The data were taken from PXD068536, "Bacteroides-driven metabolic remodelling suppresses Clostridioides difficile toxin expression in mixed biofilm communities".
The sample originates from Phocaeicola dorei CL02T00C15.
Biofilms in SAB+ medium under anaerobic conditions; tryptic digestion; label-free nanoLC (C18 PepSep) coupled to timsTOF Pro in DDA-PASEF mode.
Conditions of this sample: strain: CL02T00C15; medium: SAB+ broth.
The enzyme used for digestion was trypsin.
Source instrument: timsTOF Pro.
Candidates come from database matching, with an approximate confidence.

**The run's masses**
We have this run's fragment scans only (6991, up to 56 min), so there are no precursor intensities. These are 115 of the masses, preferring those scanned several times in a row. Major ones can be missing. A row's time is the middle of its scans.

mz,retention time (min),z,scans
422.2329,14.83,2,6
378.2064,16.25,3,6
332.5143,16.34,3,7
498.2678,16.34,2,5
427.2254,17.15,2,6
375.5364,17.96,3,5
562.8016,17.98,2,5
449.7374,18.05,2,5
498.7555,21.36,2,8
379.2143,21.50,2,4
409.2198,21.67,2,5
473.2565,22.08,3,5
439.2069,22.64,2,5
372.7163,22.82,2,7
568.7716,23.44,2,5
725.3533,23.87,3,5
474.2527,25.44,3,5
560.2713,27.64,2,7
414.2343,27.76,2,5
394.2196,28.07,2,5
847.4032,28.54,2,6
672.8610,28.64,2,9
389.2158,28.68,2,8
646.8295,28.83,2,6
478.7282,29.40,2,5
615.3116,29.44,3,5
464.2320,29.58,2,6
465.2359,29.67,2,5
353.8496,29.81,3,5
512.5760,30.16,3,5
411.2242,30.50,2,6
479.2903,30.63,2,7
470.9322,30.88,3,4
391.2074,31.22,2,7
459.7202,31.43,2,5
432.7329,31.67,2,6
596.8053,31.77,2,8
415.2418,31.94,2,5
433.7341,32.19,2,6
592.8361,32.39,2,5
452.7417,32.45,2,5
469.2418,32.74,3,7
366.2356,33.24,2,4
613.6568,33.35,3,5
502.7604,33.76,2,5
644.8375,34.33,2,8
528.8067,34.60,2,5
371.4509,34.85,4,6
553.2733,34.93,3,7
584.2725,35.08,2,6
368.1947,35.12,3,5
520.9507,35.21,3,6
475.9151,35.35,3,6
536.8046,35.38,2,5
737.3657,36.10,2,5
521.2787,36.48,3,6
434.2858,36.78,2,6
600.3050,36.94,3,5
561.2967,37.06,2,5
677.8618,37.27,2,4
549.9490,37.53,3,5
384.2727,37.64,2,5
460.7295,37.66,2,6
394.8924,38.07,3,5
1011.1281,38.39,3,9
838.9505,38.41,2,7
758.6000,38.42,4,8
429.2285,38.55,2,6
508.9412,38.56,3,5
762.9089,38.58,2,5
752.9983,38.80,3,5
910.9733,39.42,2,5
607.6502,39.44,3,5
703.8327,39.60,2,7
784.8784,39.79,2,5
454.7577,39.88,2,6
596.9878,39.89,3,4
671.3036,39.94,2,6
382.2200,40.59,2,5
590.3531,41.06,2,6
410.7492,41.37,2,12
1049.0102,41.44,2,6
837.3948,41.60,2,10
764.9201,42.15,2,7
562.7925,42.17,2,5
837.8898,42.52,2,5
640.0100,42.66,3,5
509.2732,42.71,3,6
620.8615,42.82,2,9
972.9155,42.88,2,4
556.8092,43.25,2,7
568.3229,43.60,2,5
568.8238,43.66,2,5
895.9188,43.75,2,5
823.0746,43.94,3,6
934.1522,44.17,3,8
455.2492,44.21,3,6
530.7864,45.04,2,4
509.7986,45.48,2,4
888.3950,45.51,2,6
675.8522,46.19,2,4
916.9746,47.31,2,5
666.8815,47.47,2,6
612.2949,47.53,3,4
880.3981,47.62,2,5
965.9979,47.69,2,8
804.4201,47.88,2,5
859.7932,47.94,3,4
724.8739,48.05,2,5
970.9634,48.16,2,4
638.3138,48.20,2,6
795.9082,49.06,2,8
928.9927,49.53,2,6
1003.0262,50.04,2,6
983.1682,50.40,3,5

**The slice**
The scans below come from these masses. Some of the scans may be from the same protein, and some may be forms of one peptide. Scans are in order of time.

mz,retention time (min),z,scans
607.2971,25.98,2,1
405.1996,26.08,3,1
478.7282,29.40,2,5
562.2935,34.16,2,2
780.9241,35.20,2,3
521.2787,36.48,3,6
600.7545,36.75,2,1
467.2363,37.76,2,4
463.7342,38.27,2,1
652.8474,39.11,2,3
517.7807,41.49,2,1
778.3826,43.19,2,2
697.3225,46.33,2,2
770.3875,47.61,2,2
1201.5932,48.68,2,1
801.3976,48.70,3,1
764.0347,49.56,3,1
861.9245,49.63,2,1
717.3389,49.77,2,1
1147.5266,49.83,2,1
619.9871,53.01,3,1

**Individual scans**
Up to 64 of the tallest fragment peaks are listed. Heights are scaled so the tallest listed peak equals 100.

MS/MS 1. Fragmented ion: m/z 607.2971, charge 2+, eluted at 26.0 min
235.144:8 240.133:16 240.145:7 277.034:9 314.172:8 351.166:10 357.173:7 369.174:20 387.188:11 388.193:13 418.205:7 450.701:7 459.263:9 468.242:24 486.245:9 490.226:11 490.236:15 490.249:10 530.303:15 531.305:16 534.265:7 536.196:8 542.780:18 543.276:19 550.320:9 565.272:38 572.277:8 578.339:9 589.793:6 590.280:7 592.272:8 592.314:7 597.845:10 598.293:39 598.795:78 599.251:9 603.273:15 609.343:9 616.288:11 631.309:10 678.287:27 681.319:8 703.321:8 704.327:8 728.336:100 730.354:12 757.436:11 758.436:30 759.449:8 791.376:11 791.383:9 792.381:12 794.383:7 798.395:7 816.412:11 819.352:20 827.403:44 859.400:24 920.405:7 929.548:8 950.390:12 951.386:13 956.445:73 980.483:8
Putative peptide: EKEVYFNER
Confidence in the match: 99%
Lower-ranked matches: nothing close
Protein: Putative beta-lactamase-inhibitor-like PepSY-like domain-containing protein (E1I98_17580, A0A4R4GDZ2)
Fragment matches: 418.21: y3, 565.27: y4, 728.34: y5, 827.40: y6, 956.45: y7, 542.78: y8 2+, 387.19: b3, 534.27: y8-NH3 2+, 240.13: b2-H2O, 369.17: b3-H2O, 468.24: b4-H2O, 631.31: b5-H2O, 598.29: p-H2O 2+

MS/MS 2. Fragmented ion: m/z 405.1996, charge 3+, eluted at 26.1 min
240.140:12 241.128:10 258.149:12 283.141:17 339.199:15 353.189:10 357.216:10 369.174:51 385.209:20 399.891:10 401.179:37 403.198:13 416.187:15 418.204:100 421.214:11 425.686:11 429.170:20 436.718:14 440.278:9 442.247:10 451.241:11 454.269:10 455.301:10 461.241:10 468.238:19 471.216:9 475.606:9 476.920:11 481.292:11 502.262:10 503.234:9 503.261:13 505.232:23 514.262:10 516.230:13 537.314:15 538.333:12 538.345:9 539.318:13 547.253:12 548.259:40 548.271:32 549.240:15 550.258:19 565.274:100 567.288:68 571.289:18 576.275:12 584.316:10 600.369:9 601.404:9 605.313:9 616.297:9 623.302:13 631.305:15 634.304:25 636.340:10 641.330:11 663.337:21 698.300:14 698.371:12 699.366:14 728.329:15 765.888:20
The same neutral mass as scan 1, in a different charge state and at about the same time. Shared peaks include that scan's y3, y4 and y5.
Putative peptide: EKEVYFNER
Confidence in the match: 98%
Lower-ranked matches: nothing close
Protein: Putative beta-lactamase-inhibitor-like PepSY-like domain-containing protein (E1I98_17580, A0A4R4GDZ2)
Fragment matches: 418.20: y3, 565.27: y4, 283.14: y4 2+, 728.33: y5, 258.15: b2, 401.18: y3-NH3, 547.25: y4-H2O, 369.17: b3-H2O, 468.24: b4-H2O, 631.31: b5-H2O, 357.22: KEV internal

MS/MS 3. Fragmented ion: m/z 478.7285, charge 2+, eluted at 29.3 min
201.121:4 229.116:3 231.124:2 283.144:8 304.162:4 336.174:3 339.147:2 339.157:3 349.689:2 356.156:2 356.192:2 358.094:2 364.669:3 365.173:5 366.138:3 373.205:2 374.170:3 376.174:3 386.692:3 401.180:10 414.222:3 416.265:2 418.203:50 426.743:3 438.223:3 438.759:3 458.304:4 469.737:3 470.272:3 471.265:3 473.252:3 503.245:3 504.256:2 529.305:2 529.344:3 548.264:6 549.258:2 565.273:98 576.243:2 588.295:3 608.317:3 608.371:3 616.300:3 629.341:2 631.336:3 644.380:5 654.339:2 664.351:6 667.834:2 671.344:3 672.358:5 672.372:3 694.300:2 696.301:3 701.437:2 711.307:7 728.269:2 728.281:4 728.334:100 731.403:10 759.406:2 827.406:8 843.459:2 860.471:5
Against scan 2, the neutral mass is about 257.13 Da lighter. Recurring here: that scan's y3, y4, y4 2+ and y5.
Putative peptide: EVYFNER
Confidence in the match: 99%
Lower-ranked matches: nothing close
Protein: Putative beta-lactamase-inhibitor-like PepSY-like domain-containing protein (E1I98_17580, A0A4R4GDZ2)
Fragment matches: 304.16: y2, 418.20: y3, 565.27: y4, 283.14: y4 2+, 728.33: y5, 364.67: y5 2+, 827.41: y6, 229.12: b2, 401.18: y3-NH3, 711.31: y5-NH3, 356.16: y5-NH3 2+, 374.17: b3-H2O, 201.12: a2

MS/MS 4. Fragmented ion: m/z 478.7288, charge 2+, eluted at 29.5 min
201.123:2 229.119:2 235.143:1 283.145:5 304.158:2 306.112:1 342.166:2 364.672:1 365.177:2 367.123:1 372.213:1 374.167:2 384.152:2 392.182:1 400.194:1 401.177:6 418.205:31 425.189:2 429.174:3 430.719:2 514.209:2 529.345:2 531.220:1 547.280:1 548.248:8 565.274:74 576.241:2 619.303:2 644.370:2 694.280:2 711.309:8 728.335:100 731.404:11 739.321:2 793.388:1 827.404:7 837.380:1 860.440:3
Same precursor as scan 3 and at about the same time. The peaks in common include that scan's b2, y2, y3, y4, y5, y5 2+ and y6.
Putative peptide: EVYFNER
Confidence in the match: 99%
Lower-ranked matches: nothing close
Protein: Putative beta-lactamase-inhibitor-like PepSY-like domain-containing protein (E1I98_17580, A0A4R4GDZ2)
Fragment matches: 304.16: y2, 418.21: y3, 565.27: y4, 728.34: y5, 364.67: y5 2+, 827.40: y6, 229.12: b2, 392.18: b3, 400.19: y3-H2O, 401.18: y3-NH3, 548.25: y4-NH3, 711.31: y5-NH3, 374.17: b3-H2O, 201.12: a2

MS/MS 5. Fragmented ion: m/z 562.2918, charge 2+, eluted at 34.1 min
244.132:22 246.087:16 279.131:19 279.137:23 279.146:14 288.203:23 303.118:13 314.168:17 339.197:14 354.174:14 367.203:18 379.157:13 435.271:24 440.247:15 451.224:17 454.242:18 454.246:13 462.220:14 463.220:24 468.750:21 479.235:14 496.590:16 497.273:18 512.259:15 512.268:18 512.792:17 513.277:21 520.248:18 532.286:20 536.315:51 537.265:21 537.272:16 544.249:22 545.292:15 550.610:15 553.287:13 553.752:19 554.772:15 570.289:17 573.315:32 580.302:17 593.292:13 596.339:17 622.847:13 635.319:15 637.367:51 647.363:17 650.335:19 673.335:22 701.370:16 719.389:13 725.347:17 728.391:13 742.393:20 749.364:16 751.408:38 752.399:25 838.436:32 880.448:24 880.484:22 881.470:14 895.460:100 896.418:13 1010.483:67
Putative peptide: IDGSNTTFLR
Confidence in the match: 99%
Lower-ranked matches: nothing close
Protein: Dihydroorotate dehydrogenase B (NAD(+)), electron transfer subunit (pyrK, A0AA37KK38)
Fragment matches: 288.20: y2, 435.27: y3, 536.32: y4, 637.37: y5, 751.41: y6, 838.44: y7, 895.46: y8, 1010.48: y9, 367.20: y6-H2O 2+, 553.29: p-H2O 2+

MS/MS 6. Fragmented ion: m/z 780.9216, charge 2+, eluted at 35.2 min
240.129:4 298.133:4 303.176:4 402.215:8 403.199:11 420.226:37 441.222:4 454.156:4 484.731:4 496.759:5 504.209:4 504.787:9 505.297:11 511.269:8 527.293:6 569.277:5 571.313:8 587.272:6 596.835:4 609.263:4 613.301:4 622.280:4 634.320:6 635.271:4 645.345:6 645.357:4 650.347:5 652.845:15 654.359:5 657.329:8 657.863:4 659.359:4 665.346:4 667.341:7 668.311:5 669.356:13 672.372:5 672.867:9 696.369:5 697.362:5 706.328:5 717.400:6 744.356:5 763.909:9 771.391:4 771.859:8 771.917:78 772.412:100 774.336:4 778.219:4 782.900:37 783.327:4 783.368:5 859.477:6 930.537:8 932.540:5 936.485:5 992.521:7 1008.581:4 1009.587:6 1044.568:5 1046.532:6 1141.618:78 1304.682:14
Putative peptide: QKYPNATIVEIER
Confidence in the match: 99%
Lower-ranked matches: nothing close
Protein: Putative beta-lactamase-inhibitor-like PepSY-like domain-containing protein (E1I98_17580, A0A4R4GDZ2)
Fragment matches: 645.36: y5, 1044.57: y9, 1141.62: y10, 571.31: y10 2+, 1304.68: y11, 652.85: y11 2+, 420.23: b3, 402.22: b3-H2O, 403.20: b3-NH3, 771.92: p-H2O 2+, 772.41: p-NH3 2+

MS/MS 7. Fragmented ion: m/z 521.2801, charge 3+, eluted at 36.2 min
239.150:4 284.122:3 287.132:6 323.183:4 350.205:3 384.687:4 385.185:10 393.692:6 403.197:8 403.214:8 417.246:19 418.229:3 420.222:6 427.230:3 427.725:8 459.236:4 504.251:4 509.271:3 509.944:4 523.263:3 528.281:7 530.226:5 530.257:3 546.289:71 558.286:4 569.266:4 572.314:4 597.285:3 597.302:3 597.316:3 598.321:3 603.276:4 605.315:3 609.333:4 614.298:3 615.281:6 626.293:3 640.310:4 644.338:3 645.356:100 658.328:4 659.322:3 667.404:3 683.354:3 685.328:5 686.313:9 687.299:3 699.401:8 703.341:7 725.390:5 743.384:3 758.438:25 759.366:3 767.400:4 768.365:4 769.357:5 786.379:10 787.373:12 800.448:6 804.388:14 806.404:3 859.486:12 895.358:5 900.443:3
Putative peptide: QKYPN[+0.9840]ATIVEIER
Confidence in the match: 95%
Lower-ranked matches: nothing close
Protein: Putative beta-lactamase-inhibitor-like PepSY-like domain-containing protein (E1I98_17580, A0A4R4GDZ2)
Fragment matches: 417.25: y3, 546.29: y4, 645.36: y5, 323.18: y5 2+, 758.44: y6, 859.49: y7, 420.22: b3, 703.34: b6, 804.39: b7, 459.24: b8 2+, 287.13: y2-NH3, 528.28: y4-H2O, 644.34: y11-H2O 2+, 239.15: b2-H2O, 403.20: b3-NH3, 614.30: b5-H2O, 615.28: b5-NH3, 685.33: b6-H2O, 686.31: b6-NH3, 786.38: b7-H2O, 787.37: b7-NH3, 393.69: b7-H2O 2+, 900.44: b8-NH3, 284.12: PN[+0.9840]A internal

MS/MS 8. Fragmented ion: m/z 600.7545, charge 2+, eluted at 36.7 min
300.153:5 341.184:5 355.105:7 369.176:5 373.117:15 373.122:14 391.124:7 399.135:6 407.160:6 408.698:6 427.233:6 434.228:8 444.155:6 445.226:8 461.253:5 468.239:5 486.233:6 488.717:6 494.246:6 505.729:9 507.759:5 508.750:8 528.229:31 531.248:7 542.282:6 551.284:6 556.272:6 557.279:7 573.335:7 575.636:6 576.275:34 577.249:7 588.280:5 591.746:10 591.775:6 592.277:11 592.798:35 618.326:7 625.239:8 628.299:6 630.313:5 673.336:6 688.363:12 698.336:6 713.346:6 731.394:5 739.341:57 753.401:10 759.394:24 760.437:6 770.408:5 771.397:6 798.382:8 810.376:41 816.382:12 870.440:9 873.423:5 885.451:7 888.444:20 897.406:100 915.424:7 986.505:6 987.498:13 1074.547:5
Putative peptide: DGMSAYDQWK
Confidence in the match: 99%
Lower-ranked matches: nothing close
Protein: Collagen-like protein (CE91St7_24380, A0A5M5ZZU5)
Fragment matches: 461.25: y3, 576.28: y4, 739.34: y5, 810.38: y6, 897.41: y7, 391.12: b4, 625.24: b6, 505.73: y8-H2O 2+, 373.12: b4-H2O, 444.16: b5-H2O, 591.75: p-H2O 2+

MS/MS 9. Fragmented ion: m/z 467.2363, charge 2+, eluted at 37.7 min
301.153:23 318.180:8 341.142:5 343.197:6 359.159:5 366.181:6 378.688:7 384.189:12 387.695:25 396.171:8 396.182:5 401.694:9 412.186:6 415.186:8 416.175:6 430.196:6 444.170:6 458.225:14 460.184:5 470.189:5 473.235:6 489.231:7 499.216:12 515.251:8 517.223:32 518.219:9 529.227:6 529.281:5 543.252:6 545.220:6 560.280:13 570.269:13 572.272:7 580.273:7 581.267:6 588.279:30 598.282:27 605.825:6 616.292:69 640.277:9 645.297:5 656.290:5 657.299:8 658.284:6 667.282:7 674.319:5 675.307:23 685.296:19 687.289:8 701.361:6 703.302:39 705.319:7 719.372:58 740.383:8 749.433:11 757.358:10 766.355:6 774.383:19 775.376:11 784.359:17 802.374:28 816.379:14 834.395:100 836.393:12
Putative peptide: VDKDGTWL
Confidence in the match: 99%
Lower-ranked matches: nothing close
Protein: Putative beta-lactamase-inhibitor-like PepSY-like domain-containing protein (E1I98_17580, A0A4R4GDZ2)
Fragment matches: 318.18: y2, 719.37: y6, 834.40: y7, 343.20: b3, 458.23: b4, 515.25: b5, 616.29: b6, 802.37: b7, 401.69: b7 2+, 701.36: y6-H2O, 816.38: y7-H2O, 598.28: b6-H2O, 784.36: b7-H2O, 774.38: a7, 301.15: KDG internal, 359.16: DKD internal, 416.18: DKDG internal, 460.18: DGTW internal

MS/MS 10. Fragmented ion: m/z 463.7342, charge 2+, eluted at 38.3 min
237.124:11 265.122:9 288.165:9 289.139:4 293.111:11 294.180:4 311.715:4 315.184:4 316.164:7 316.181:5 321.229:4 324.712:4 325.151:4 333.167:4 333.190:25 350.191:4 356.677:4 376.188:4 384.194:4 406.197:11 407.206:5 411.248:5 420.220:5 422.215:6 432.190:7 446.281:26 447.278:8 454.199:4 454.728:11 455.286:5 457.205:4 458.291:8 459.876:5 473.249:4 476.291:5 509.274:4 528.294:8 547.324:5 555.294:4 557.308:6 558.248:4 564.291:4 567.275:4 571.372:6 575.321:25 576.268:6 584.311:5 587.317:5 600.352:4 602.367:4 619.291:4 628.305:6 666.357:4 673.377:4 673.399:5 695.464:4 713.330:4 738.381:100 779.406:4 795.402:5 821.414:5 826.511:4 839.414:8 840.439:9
Putative peptide: STYELWK
Confidence in the match: 98%
Lower-ranked matches: nothing close
Protein: Collagen-like protein (CE91St7_24380, A0A5M5ZZU5)
Fragment matches: 333.19: y2, 446.28: y3, 575.32: y4, 288.17: y4 2+, 738.38: y5, 839.41: y6, 420.22: y6 2+, 315.18: y2-H2O, 316.16: y2-NH3, 557.31: y4-H2O, 821.41: y6-H2O, 576.27: b5-H2O, 454.73: p-H2O 2+, 406.20: YEL internal

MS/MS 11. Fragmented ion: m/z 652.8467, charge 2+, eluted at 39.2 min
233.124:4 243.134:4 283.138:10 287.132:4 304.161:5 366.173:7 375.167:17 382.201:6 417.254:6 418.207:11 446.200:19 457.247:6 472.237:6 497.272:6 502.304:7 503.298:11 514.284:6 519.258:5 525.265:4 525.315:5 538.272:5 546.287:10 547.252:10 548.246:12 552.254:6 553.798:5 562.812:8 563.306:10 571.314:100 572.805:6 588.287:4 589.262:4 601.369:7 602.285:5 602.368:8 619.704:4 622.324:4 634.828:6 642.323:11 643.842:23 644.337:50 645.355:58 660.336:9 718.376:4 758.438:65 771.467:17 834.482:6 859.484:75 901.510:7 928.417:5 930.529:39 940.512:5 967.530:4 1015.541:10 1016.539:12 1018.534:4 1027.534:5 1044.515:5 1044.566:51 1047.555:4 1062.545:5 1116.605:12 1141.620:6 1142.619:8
Against scan 6, this peptide measures about 256.15 Da lighter. Recurring here: scan 6's y5, y9, y10 and y10 2+.
Putative peptide: YPNATIVEIER
Confidence in the match: 99%
Lower-ranked matches: nothing close
Protein: Putative beta-lactamase-inhibitor-like PepSY-like domain-containing protein (E1I98_17580, A0A4R4GDZ2)
Fragment matches: 304.16: y2, 546.29: y4, 645.36: y5, 758.44: y6, 859.48: y7, 930.53: y8, 1044.57: y9, 1141.62: y10, 571.31: y10 2+, 375.17: b3, 446.20: b4, 547.25: b5, 660.34: b6, 287.13: y2-NH3, 457.25: y8-NH3 2+, 1027.53: y9-NH3, 642.32: b6-H2O, 418.21: a4, 519.26: a5, 643.84: p-H2O 2+, 644.34: p-NH3 2+, 243.13: EI internal, 283.14: PNA internal, 497.27: PNATI internal, 1142.62: y10 isotope

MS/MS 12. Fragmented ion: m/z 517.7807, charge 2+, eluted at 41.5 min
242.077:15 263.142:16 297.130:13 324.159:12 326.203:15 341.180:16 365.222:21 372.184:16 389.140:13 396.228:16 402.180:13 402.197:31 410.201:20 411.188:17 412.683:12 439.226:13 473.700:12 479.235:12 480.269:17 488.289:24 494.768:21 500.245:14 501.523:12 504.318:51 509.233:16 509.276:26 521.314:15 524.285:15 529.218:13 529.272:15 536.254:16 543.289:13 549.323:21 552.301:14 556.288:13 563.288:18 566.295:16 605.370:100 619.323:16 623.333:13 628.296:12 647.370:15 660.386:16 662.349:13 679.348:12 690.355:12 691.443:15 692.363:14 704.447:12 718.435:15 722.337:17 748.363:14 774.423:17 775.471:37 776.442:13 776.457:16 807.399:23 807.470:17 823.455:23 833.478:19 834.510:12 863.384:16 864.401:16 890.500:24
Putative peptide: GSDGLTPFIK
Confidence in the match: 99%
Lower-ranked matches: nothing close
Protein: Collagen-like protein (CE91St7_24380, A0A5M5ZZU5)
Fragment matches: 504.32: y4, 605.37: y5, 775.47: y7, 890.50: y8, 628.30: b7, 480.27: y9-H2O 2+, 242.08: b3-H2O, 509.28: p-NH3 2+

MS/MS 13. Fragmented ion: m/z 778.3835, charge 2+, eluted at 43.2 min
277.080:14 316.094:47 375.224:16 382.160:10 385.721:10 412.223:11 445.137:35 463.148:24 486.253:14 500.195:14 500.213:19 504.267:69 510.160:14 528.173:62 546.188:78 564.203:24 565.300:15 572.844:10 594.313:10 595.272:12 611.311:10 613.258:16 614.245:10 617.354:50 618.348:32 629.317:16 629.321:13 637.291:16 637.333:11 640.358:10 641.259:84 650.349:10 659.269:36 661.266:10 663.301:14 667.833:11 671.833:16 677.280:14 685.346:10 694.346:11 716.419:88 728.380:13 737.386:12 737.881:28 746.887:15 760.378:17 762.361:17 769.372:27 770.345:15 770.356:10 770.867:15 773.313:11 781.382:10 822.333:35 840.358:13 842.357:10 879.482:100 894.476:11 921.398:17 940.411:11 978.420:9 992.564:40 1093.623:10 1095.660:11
Putative peptide: EGM[+15.9949]ETLYVIEVEK
Confidence in the match: 99%
Lower-ranked matches: nothing close
Protein: Putative beta-lactamase-inhibitor-like PepSY-like domain-containing protein (E1I98_17580, A0A4R4GDZ2)
Fragment matches: 375.22: y3, 504.27: y4, 617.35: y5, 716.42: y6, 879.48: y7, 992.56: y8, 1093.62: y9, 685.35: y11 2+, 463.15: b4, 564.20: b5, 677.28: b6, 486.25: y4-H2O, 316.09: b3-H2O, 445.14: b4-H2O, 500.20: b5-CH4SO, 546.19: b5-H2O, 659.27: b6-H2O, 822.33: b7-H2O, 921.40: b8-H2O, 769.37: p-H2O 2+

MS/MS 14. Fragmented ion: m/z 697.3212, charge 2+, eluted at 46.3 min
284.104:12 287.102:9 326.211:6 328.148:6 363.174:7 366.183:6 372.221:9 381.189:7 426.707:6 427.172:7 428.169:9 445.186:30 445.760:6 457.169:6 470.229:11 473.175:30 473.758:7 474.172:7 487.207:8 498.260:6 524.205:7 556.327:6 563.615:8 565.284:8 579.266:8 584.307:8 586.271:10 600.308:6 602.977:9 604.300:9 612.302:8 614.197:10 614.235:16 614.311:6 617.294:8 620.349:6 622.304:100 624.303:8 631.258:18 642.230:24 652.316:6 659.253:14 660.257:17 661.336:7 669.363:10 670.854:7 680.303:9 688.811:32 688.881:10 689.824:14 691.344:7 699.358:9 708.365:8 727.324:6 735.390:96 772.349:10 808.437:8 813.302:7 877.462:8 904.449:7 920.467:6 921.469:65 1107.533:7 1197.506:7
Putative peptide: N[+0.9840]GNWWIGTTDTK
Confidence in the match: 75%
Lower-ranked matches: NGN[+0.9840]WWIGTTDTK (5%)
Protein: Collagen-like protein (CE91St7_24380, A0A5M5ZZU5)
Fragment matches (best match): 565.28: y5, 622.30: y6, 735.39: y7, 921.47: y8, 1107.53: y9, 287.10: b3, 473.18: b4, 659.25: b5, 772.35: b6, 604.30: y6-H2O, 904.45: y8-NH3, 642.23: b5-NH3, 445.19: a4, 688.81: p-NH3 2+, 487.21: NWW internal

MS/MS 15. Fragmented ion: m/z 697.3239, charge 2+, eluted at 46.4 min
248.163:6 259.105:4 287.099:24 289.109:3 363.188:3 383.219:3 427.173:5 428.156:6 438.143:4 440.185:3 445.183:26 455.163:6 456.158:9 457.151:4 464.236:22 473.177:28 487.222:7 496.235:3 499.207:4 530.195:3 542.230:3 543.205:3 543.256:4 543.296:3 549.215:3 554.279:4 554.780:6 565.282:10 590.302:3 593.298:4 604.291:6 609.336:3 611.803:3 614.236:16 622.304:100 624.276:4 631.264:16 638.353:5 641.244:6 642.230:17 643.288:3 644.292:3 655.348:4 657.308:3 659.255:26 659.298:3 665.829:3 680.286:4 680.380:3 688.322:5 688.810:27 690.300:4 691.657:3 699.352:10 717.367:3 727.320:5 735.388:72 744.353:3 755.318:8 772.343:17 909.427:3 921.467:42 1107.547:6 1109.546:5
Putative peptide: N[+0.9840]GNWWIGTTDTK
Confidence in the match: 90%
Lower-ranked matches: NGN[+0.9840]WWIGTTDTK (5%)
Protein: Collagen-like protein (CE91St7_24380, A0A5M5ZZU5)
Fragment matches (best match): 248.16: y2, 363.19: y3, 464.24: y4, 565.28: y5, 622.30: y6, 735.39: y7, 921.47: y8, 1107.55: y9, 554.28: y9 2+, 287.10: b3, 473.18: b4, 659.26: b5, 772.34: b6, 604.29: y6-H2O, 455.16: b4-H2O, 641.24: b5-H2O, 642.23: b5-NH3, 755.32: b6-NH3, 259.11: a3, 445.18: a4, 631.26: a5, 688.32: p-H2O 2+, 688.81: p-NH3 2+

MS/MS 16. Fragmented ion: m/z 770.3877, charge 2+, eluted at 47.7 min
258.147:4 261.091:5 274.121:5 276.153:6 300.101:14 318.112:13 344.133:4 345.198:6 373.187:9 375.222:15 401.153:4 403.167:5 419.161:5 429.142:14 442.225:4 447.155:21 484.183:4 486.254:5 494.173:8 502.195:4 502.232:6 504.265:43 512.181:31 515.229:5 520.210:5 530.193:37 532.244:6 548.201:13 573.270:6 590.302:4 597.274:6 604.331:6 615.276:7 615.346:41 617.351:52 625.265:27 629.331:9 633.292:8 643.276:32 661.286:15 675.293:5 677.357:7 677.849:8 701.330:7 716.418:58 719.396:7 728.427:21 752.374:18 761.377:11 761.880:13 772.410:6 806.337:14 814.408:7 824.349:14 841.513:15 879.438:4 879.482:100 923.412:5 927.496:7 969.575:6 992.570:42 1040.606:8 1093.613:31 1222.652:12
Against scan 13, the neutral mass is about 15.99 Da lighter. Shared peaks include that scan's y3, y4, y5, y6, y7, y8 and y9. Shifted by that mass, divided by the ion's charge: scan 13's b4 to 447.16, b5 to 548.20, b6 to 661.29, y11 2+ to 677.36.
Putative peptide: EGMETLYVIEVEK
Confidence in the match: 99%
Lower-ranked matches: nothing close
Protein: Putative beta-lactamase-inhibitor-like PepSY-like domain-containing protein (E1I98_17580, A0A4R4GDZ2)
Fragment matches: 276.15: y2, 375.22: y3, 504.27: y4, 617.35: y5, 716.42: y6, 879.48: y7, 992.57: y8, 1093.61: y9, 1222.65: y10, 677.36: y11 2+, 318.11: b3, 447.16: b4, 548.20: b5, 661.29: b6, 824.35: b7, 923.41: b8, 258.15: y2-H2O, 486.25: y4-H2O, 300.10: b3-H2O, 429.14: b4-H2O, 530.19: b5-H2O, 643.28: b6-H2O, 806.34: b7-H2O, 419.16: a4, 520.21: a5, 633.29: a6, 761.38: p-H2O 2+, 261.09: ME internal, 761.88: p-H2O 2+ isotope

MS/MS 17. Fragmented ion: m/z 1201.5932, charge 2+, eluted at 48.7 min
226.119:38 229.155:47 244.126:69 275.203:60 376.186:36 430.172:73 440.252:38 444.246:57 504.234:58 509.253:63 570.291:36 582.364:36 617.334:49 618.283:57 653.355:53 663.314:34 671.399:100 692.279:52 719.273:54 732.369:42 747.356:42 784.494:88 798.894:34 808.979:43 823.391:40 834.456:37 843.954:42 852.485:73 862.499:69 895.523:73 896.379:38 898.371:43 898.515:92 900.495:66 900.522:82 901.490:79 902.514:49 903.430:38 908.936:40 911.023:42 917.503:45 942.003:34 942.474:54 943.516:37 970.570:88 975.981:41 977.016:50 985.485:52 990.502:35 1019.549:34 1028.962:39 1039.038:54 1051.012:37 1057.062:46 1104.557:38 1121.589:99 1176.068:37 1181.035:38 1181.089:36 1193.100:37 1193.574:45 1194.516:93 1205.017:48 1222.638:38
Putative peptide: NEWMGTSWDVQVANLPEAVKK
Confidence in the match: 90%
Lower-ranked matches: nothing close
Protein: Putative beta-lactamase-inhibitor-like PepSY-like domain-containing protein (E1I98_17580, A0A4R4GDZ2)
Fragment matches: 275.20: y2, 671.40: y6, 784.49: y7, 898.52: y8, 430.17: b3, 719.27: b6, 1193.10: p-NH3 2+

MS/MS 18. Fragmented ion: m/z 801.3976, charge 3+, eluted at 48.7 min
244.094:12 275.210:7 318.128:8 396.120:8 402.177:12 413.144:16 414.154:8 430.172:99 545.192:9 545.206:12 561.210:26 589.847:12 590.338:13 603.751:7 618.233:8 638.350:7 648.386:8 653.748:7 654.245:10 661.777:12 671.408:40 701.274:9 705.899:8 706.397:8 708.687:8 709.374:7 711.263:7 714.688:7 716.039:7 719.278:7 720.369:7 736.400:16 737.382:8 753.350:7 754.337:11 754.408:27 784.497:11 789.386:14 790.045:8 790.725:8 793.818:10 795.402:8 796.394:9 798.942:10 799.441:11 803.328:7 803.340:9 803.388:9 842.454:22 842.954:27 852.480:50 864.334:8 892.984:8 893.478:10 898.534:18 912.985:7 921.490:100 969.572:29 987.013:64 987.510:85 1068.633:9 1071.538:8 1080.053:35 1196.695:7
The same neutral mass as scan 17, in a different charge state and at about the same time. Shared peaks include scan 17's b3, b6, y2, y6, y7 and y8.
Putative peptide: NEWMGTSWDVQVANLPEAVKK
Confidence in the match: 99%
Lower-ranked matches: nothing close
Protein: Putative beta-lactamase-inhibitor-like PepSY-like domain-containing protein (E1I98_17580, A0A4R4GDZ2)
Fragment matches: 275.21: y2, 671.41: y6, 784.50: y7, 898.53: y8, 969.57: y9, 1068.63: y10, 1196.70: y11, 648.39: y12 2+, 705.90: y13 2+, 798.94: y14 2+, 842.45: y15 2+, 892.98: y16 2+, 921.49: y17 2+, 987.01: y18 2+, 1080.05: y19 2+, 720.37: y19 3+, 244.09: b2, 430.17: b3, 561.21: b4, 618.23: b5, 719.28: b6, 589.85: y11-H2O 2+, 590.34: y11-NH3 2+, 912.99: y17-NH3 2+, 1071.54: y19-NH3 2+, 413.14: b3-NH3, 701.27: b6-H2O, 402.18: a3, 795.40: p-H2O 3+, 318.13: WM internal, 706.40: y13 2+ isotope, 799.44: y14 2+ isotope, 842.95: y15 2+ isotope, 893.48: y16 2+ isotope, 987.51: y18 2+ isotope

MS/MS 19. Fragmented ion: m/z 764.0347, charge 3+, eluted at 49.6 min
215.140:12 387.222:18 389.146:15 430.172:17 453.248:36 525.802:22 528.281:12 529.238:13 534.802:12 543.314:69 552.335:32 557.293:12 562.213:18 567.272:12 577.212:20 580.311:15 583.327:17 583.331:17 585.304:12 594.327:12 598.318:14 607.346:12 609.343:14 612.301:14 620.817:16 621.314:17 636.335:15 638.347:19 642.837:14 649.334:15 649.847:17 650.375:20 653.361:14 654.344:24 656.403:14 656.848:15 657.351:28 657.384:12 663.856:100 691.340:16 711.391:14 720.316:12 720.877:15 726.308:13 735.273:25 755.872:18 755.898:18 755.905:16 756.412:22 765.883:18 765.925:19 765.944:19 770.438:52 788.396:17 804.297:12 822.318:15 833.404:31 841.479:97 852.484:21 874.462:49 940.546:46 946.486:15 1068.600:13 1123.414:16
Putative peptide: NEWM[+15.9949]GTSWDVQVANLPEAVK
Confidence in the match: 99%
Lower-ranked matches: nothing close
Protein: Putative beta-lactamase-inhibitor-like PepSY-like domain-containing protein (E1I98_17580, A0A4R4GDZ2)
Fragment matches: 543.31: y5, 656.40: y6, 770.44: y7, 841.48: y8, 940.55: y9, 1068.60: y10, 534.80: y10 2+, 430.17: b3, 577.21: b4, 735.27: b6, 822.32: b7, 1123.41: b9, 525.80: y10-H2O 2+, 804.30: b7-H2O, 389.15: SWD internal, 529.24: WDVQ internal

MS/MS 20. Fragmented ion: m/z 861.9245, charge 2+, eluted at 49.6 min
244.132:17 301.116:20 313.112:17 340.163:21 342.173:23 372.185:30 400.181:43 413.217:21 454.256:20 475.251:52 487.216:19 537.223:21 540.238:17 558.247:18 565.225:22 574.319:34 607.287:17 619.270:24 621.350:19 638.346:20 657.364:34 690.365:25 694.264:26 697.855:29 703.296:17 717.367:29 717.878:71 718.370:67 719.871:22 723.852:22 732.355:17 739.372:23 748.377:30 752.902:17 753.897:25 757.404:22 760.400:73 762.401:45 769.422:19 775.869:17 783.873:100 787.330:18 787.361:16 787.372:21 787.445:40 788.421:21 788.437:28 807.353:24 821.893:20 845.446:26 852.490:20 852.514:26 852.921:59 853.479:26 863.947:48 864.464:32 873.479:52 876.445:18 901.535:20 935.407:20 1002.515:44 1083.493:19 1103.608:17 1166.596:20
Putative peptide: GVN[+0.9840]GASAYELWVNDVK
Confidence in the match: 95%
Lower-ranked matches: nothing close
Protein: Collagen-like protein (CE91St7_24380, A0A5M5ZZU5)
Fragment matches: 475.25: y4, 574.32: y5, 760.40: y6, 873.48: y7, 1002.52: y8, 697.86: y12 2+, 783.87: y14 2+, 400.18: b5, 487.22: b6, 558.25: b7, 717.37: y13-H2O 2+, 540.24: b7-H2O, 703.30: b8-H2O, 244.13: a3, 372.19: a5, 852.92: p-H2O 2+

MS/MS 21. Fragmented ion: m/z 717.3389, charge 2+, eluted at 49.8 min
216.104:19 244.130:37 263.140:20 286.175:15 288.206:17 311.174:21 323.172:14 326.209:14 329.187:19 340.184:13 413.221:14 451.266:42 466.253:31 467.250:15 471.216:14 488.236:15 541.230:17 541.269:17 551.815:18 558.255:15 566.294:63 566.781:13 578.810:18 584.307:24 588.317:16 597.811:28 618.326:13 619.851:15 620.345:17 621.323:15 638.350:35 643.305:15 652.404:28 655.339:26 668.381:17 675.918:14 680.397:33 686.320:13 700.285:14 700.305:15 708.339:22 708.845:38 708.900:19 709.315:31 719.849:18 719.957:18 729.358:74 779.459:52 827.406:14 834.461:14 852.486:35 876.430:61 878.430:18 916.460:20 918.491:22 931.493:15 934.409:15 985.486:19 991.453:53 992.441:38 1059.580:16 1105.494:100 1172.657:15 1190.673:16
Putative peptide: NTLNDFYDYLR
Confidence in the match: 99%
Lower-ranked matches: nothing close
Protein: Collagen-like protein (CE91St7_24380, A0A5M5ZZU5)
Fragment matches: 288.21: y2, 451.27: y3, 566.29: y4, 729.36: y5, 876.43: y6, 991.45: y7, 1105.49: y8, 329.19: b3, 558.26: b5, 311.17: b3-H2O, 541.23: b5-NH3, 708.34: p-H2O 2+

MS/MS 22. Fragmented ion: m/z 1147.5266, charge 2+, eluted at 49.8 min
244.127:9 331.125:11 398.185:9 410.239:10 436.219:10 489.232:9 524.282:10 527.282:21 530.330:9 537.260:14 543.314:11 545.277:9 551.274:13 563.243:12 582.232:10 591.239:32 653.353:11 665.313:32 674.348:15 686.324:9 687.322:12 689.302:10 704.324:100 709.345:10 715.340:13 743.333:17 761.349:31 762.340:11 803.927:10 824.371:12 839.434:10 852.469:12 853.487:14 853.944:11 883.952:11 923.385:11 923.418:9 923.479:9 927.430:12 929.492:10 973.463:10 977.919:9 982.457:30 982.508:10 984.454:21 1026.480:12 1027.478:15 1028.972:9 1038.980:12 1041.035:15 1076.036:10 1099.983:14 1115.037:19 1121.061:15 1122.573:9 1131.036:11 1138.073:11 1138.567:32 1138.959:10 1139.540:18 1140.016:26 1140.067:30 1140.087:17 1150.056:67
Putative peptide: DGASPYIGPN[+0.9840]GNWWINTSDTK
Confidence in the match: 55%
Lower-ranked matches: DGASPYIGPNGN[+0.9840]WWINTSDTK (15%)
Protein: Collagen-like protein (CE91St7_24380, A0A5M5ZZU5), if the peptide is right
Fragment matches (best match): 551.27: y5, 665.31: y6, 982.46: y17 2+, 331.13: b4, 591.24: b6, 704.32: b7, 761.35: b8, 973.46: y17-H2O 2+, 686.32: b7-H2O, 743.33: b8-H2O, 563.24: a6

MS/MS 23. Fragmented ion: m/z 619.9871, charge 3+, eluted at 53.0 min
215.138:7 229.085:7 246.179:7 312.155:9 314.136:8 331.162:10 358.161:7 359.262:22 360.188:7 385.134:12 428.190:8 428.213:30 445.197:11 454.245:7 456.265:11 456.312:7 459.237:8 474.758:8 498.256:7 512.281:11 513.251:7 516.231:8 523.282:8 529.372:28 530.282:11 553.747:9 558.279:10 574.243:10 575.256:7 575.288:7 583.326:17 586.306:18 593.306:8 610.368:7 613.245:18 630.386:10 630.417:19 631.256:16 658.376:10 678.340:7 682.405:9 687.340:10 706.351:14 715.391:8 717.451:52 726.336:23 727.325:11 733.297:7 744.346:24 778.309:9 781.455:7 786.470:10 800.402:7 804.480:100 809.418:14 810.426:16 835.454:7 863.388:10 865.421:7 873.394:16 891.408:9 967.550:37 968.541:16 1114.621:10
Putative peptide: GESELDLFYSSTGILVK
Confidence in the match: 99%
Lower-ranked matches: nothing close
Protein: Putative beta-lactamase-inhibitor-like PepSY-like domain-containing protein (E1I98_17580, A0A4R4GDZ2)
Fragment matches: 246.18: y2, 359.26: y3, 529.37: y5, 630.42: y6, 717.45: y7, 804.48: y8, 967.55: y9, 1114.62: y10, 516.23: b5, 631.26: b6, 744.35: b7, 891.41: b8, 786.47: y8-H2O, 385.13: b4-H2O, 613.25: b6-H2O, 726.34: b7-H2O, 873.39: b8-H2O, 358.16: ELD internal

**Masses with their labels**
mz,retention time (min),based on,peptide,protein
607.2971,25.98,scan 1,EKEVYFNER,Putative beta-lactamase-inhibitor-like PepSY-like domain-containing protein (A0A4R4GDZ2)
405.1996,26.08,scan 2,EKEVYFNER,Putative beta-lactamase-inhibitor-like PepSY-like domain-containing protein (A0A4R4GDZ2)
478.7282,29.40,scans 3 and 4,EVYFNER,Putative beta-lactamase-inhibitor-like PepSY-like domain-containing protein (A0A4R4GDZ2)
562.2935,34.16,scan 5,IDGSNTTFLR,pyrK
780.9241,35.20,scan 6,QKYPNATIVEIER,Putative beta-lactamase-inhibitor-like PepSY-like domain-containing protein (A0A4R4GDZ2)
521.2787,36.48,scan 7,QKYPN[+0.9840]ATIVEIER,Putative beta-lactamase-inhibitor-like PepSY-like domain-containing protein (A0A4R4GDZ2)
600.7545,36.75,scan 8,DGMSAYDQWK,Collagen-like protein (A0A5M5ZZU5)
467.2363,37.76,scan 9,VDKDGTWL,Putative beta-lactamase-inhibitor-like PepSY-like domain-containing protein (A0A4R4GDZ2)
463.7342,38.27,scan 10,STYELWK,Collagen-like protein (A0A5M5ZZU5)
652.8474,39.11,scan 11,YPNATIVEIER,Putative beta-lactamase-inhibitor-like PepSY-like domain-containing protein (A0A4R4GDZ2)
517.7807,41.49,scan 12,GSDGLTPFIK,Collagen-like protein (A0A5M5ZZU5)
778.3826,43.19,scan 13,EGM[+15.9949]ETLYVIEVEK,Putative beta-lactamase-inhibitor-like PepSY-like domain-containing protein (A0A4R4GDZ2)
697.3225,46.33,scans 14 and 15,N[+0.9840]GNWWIGTTDTK (site uncertain),Collagen-like protein (A0A5M5ZZU5)
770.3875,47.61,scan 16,EGMETLYVIEVEK,Putative beta-lactamase-inhibitor-like PepSY-like domain-containing protein (A0A4R4GDZ2)
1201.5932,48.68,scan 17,NEWMGTSWDVQVANLPEAVKK,Putative beta-lactamase-inhibitor-like PepSY-like domain-containing protein (A0A4R4GDZ2)
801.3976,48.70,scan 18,NEWMGTSWDVQVANLPEAVKK,Putative beta-lactamase-inhibitor-like PepSY-like domain-containing protein (A0A4R4GDZ2)
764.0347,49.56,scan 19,NEWM[+15.9949]GTSWDVQVANLPEAVK,Putative beta-lactamase-inhibitor-like PepSY-like domain-containing protein (A0A4R4GDZ2)
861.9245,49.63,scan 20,GVN[+0.9840]GASAYELWVNDVK,Collagen-like protein (A0A5M5ZZU5)
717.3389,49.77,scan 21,NTLNDFYDYLR,Collagen-like protein (A0A5M5ZZU5)
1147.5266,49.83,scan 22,DGASPYIGPN[+0.9840]GNWWINTSDTK (uncertain),"Collagen-like protein (A0A5M5ZZU5), if the peptide is right"
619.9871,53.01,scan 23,GESELDLFYSSTGILVK,Putative beta-lactamase-inhibitor-like PepSY-like domain-containing protein (A0A4R4GDZ2)

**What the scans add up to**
- Scans 1, 2, 3, 4, 6, 7, 9, 11, 13, 16, 17, 18, 19 and 23: 9 peptides of Putative beta-lactamase-inhibitor-like PepSY-like domain-containing protein (E1I98_17580, A0A4R4GDZ2). These scans cover residues 125-154, 183-195, 210-239 and 281-288 of its 288 residues.
- Scans 8, 10, 12, 14, 15, 20 and 21: 6 peptides of Collagen-like protein (CE91St7_24380, A0A5M5ZZU5). These scans cover residues 81-90, 263-272, 308-319, 357-372, 408-414 and 492-502 of its 932 residues. Scan 22 may belong here too.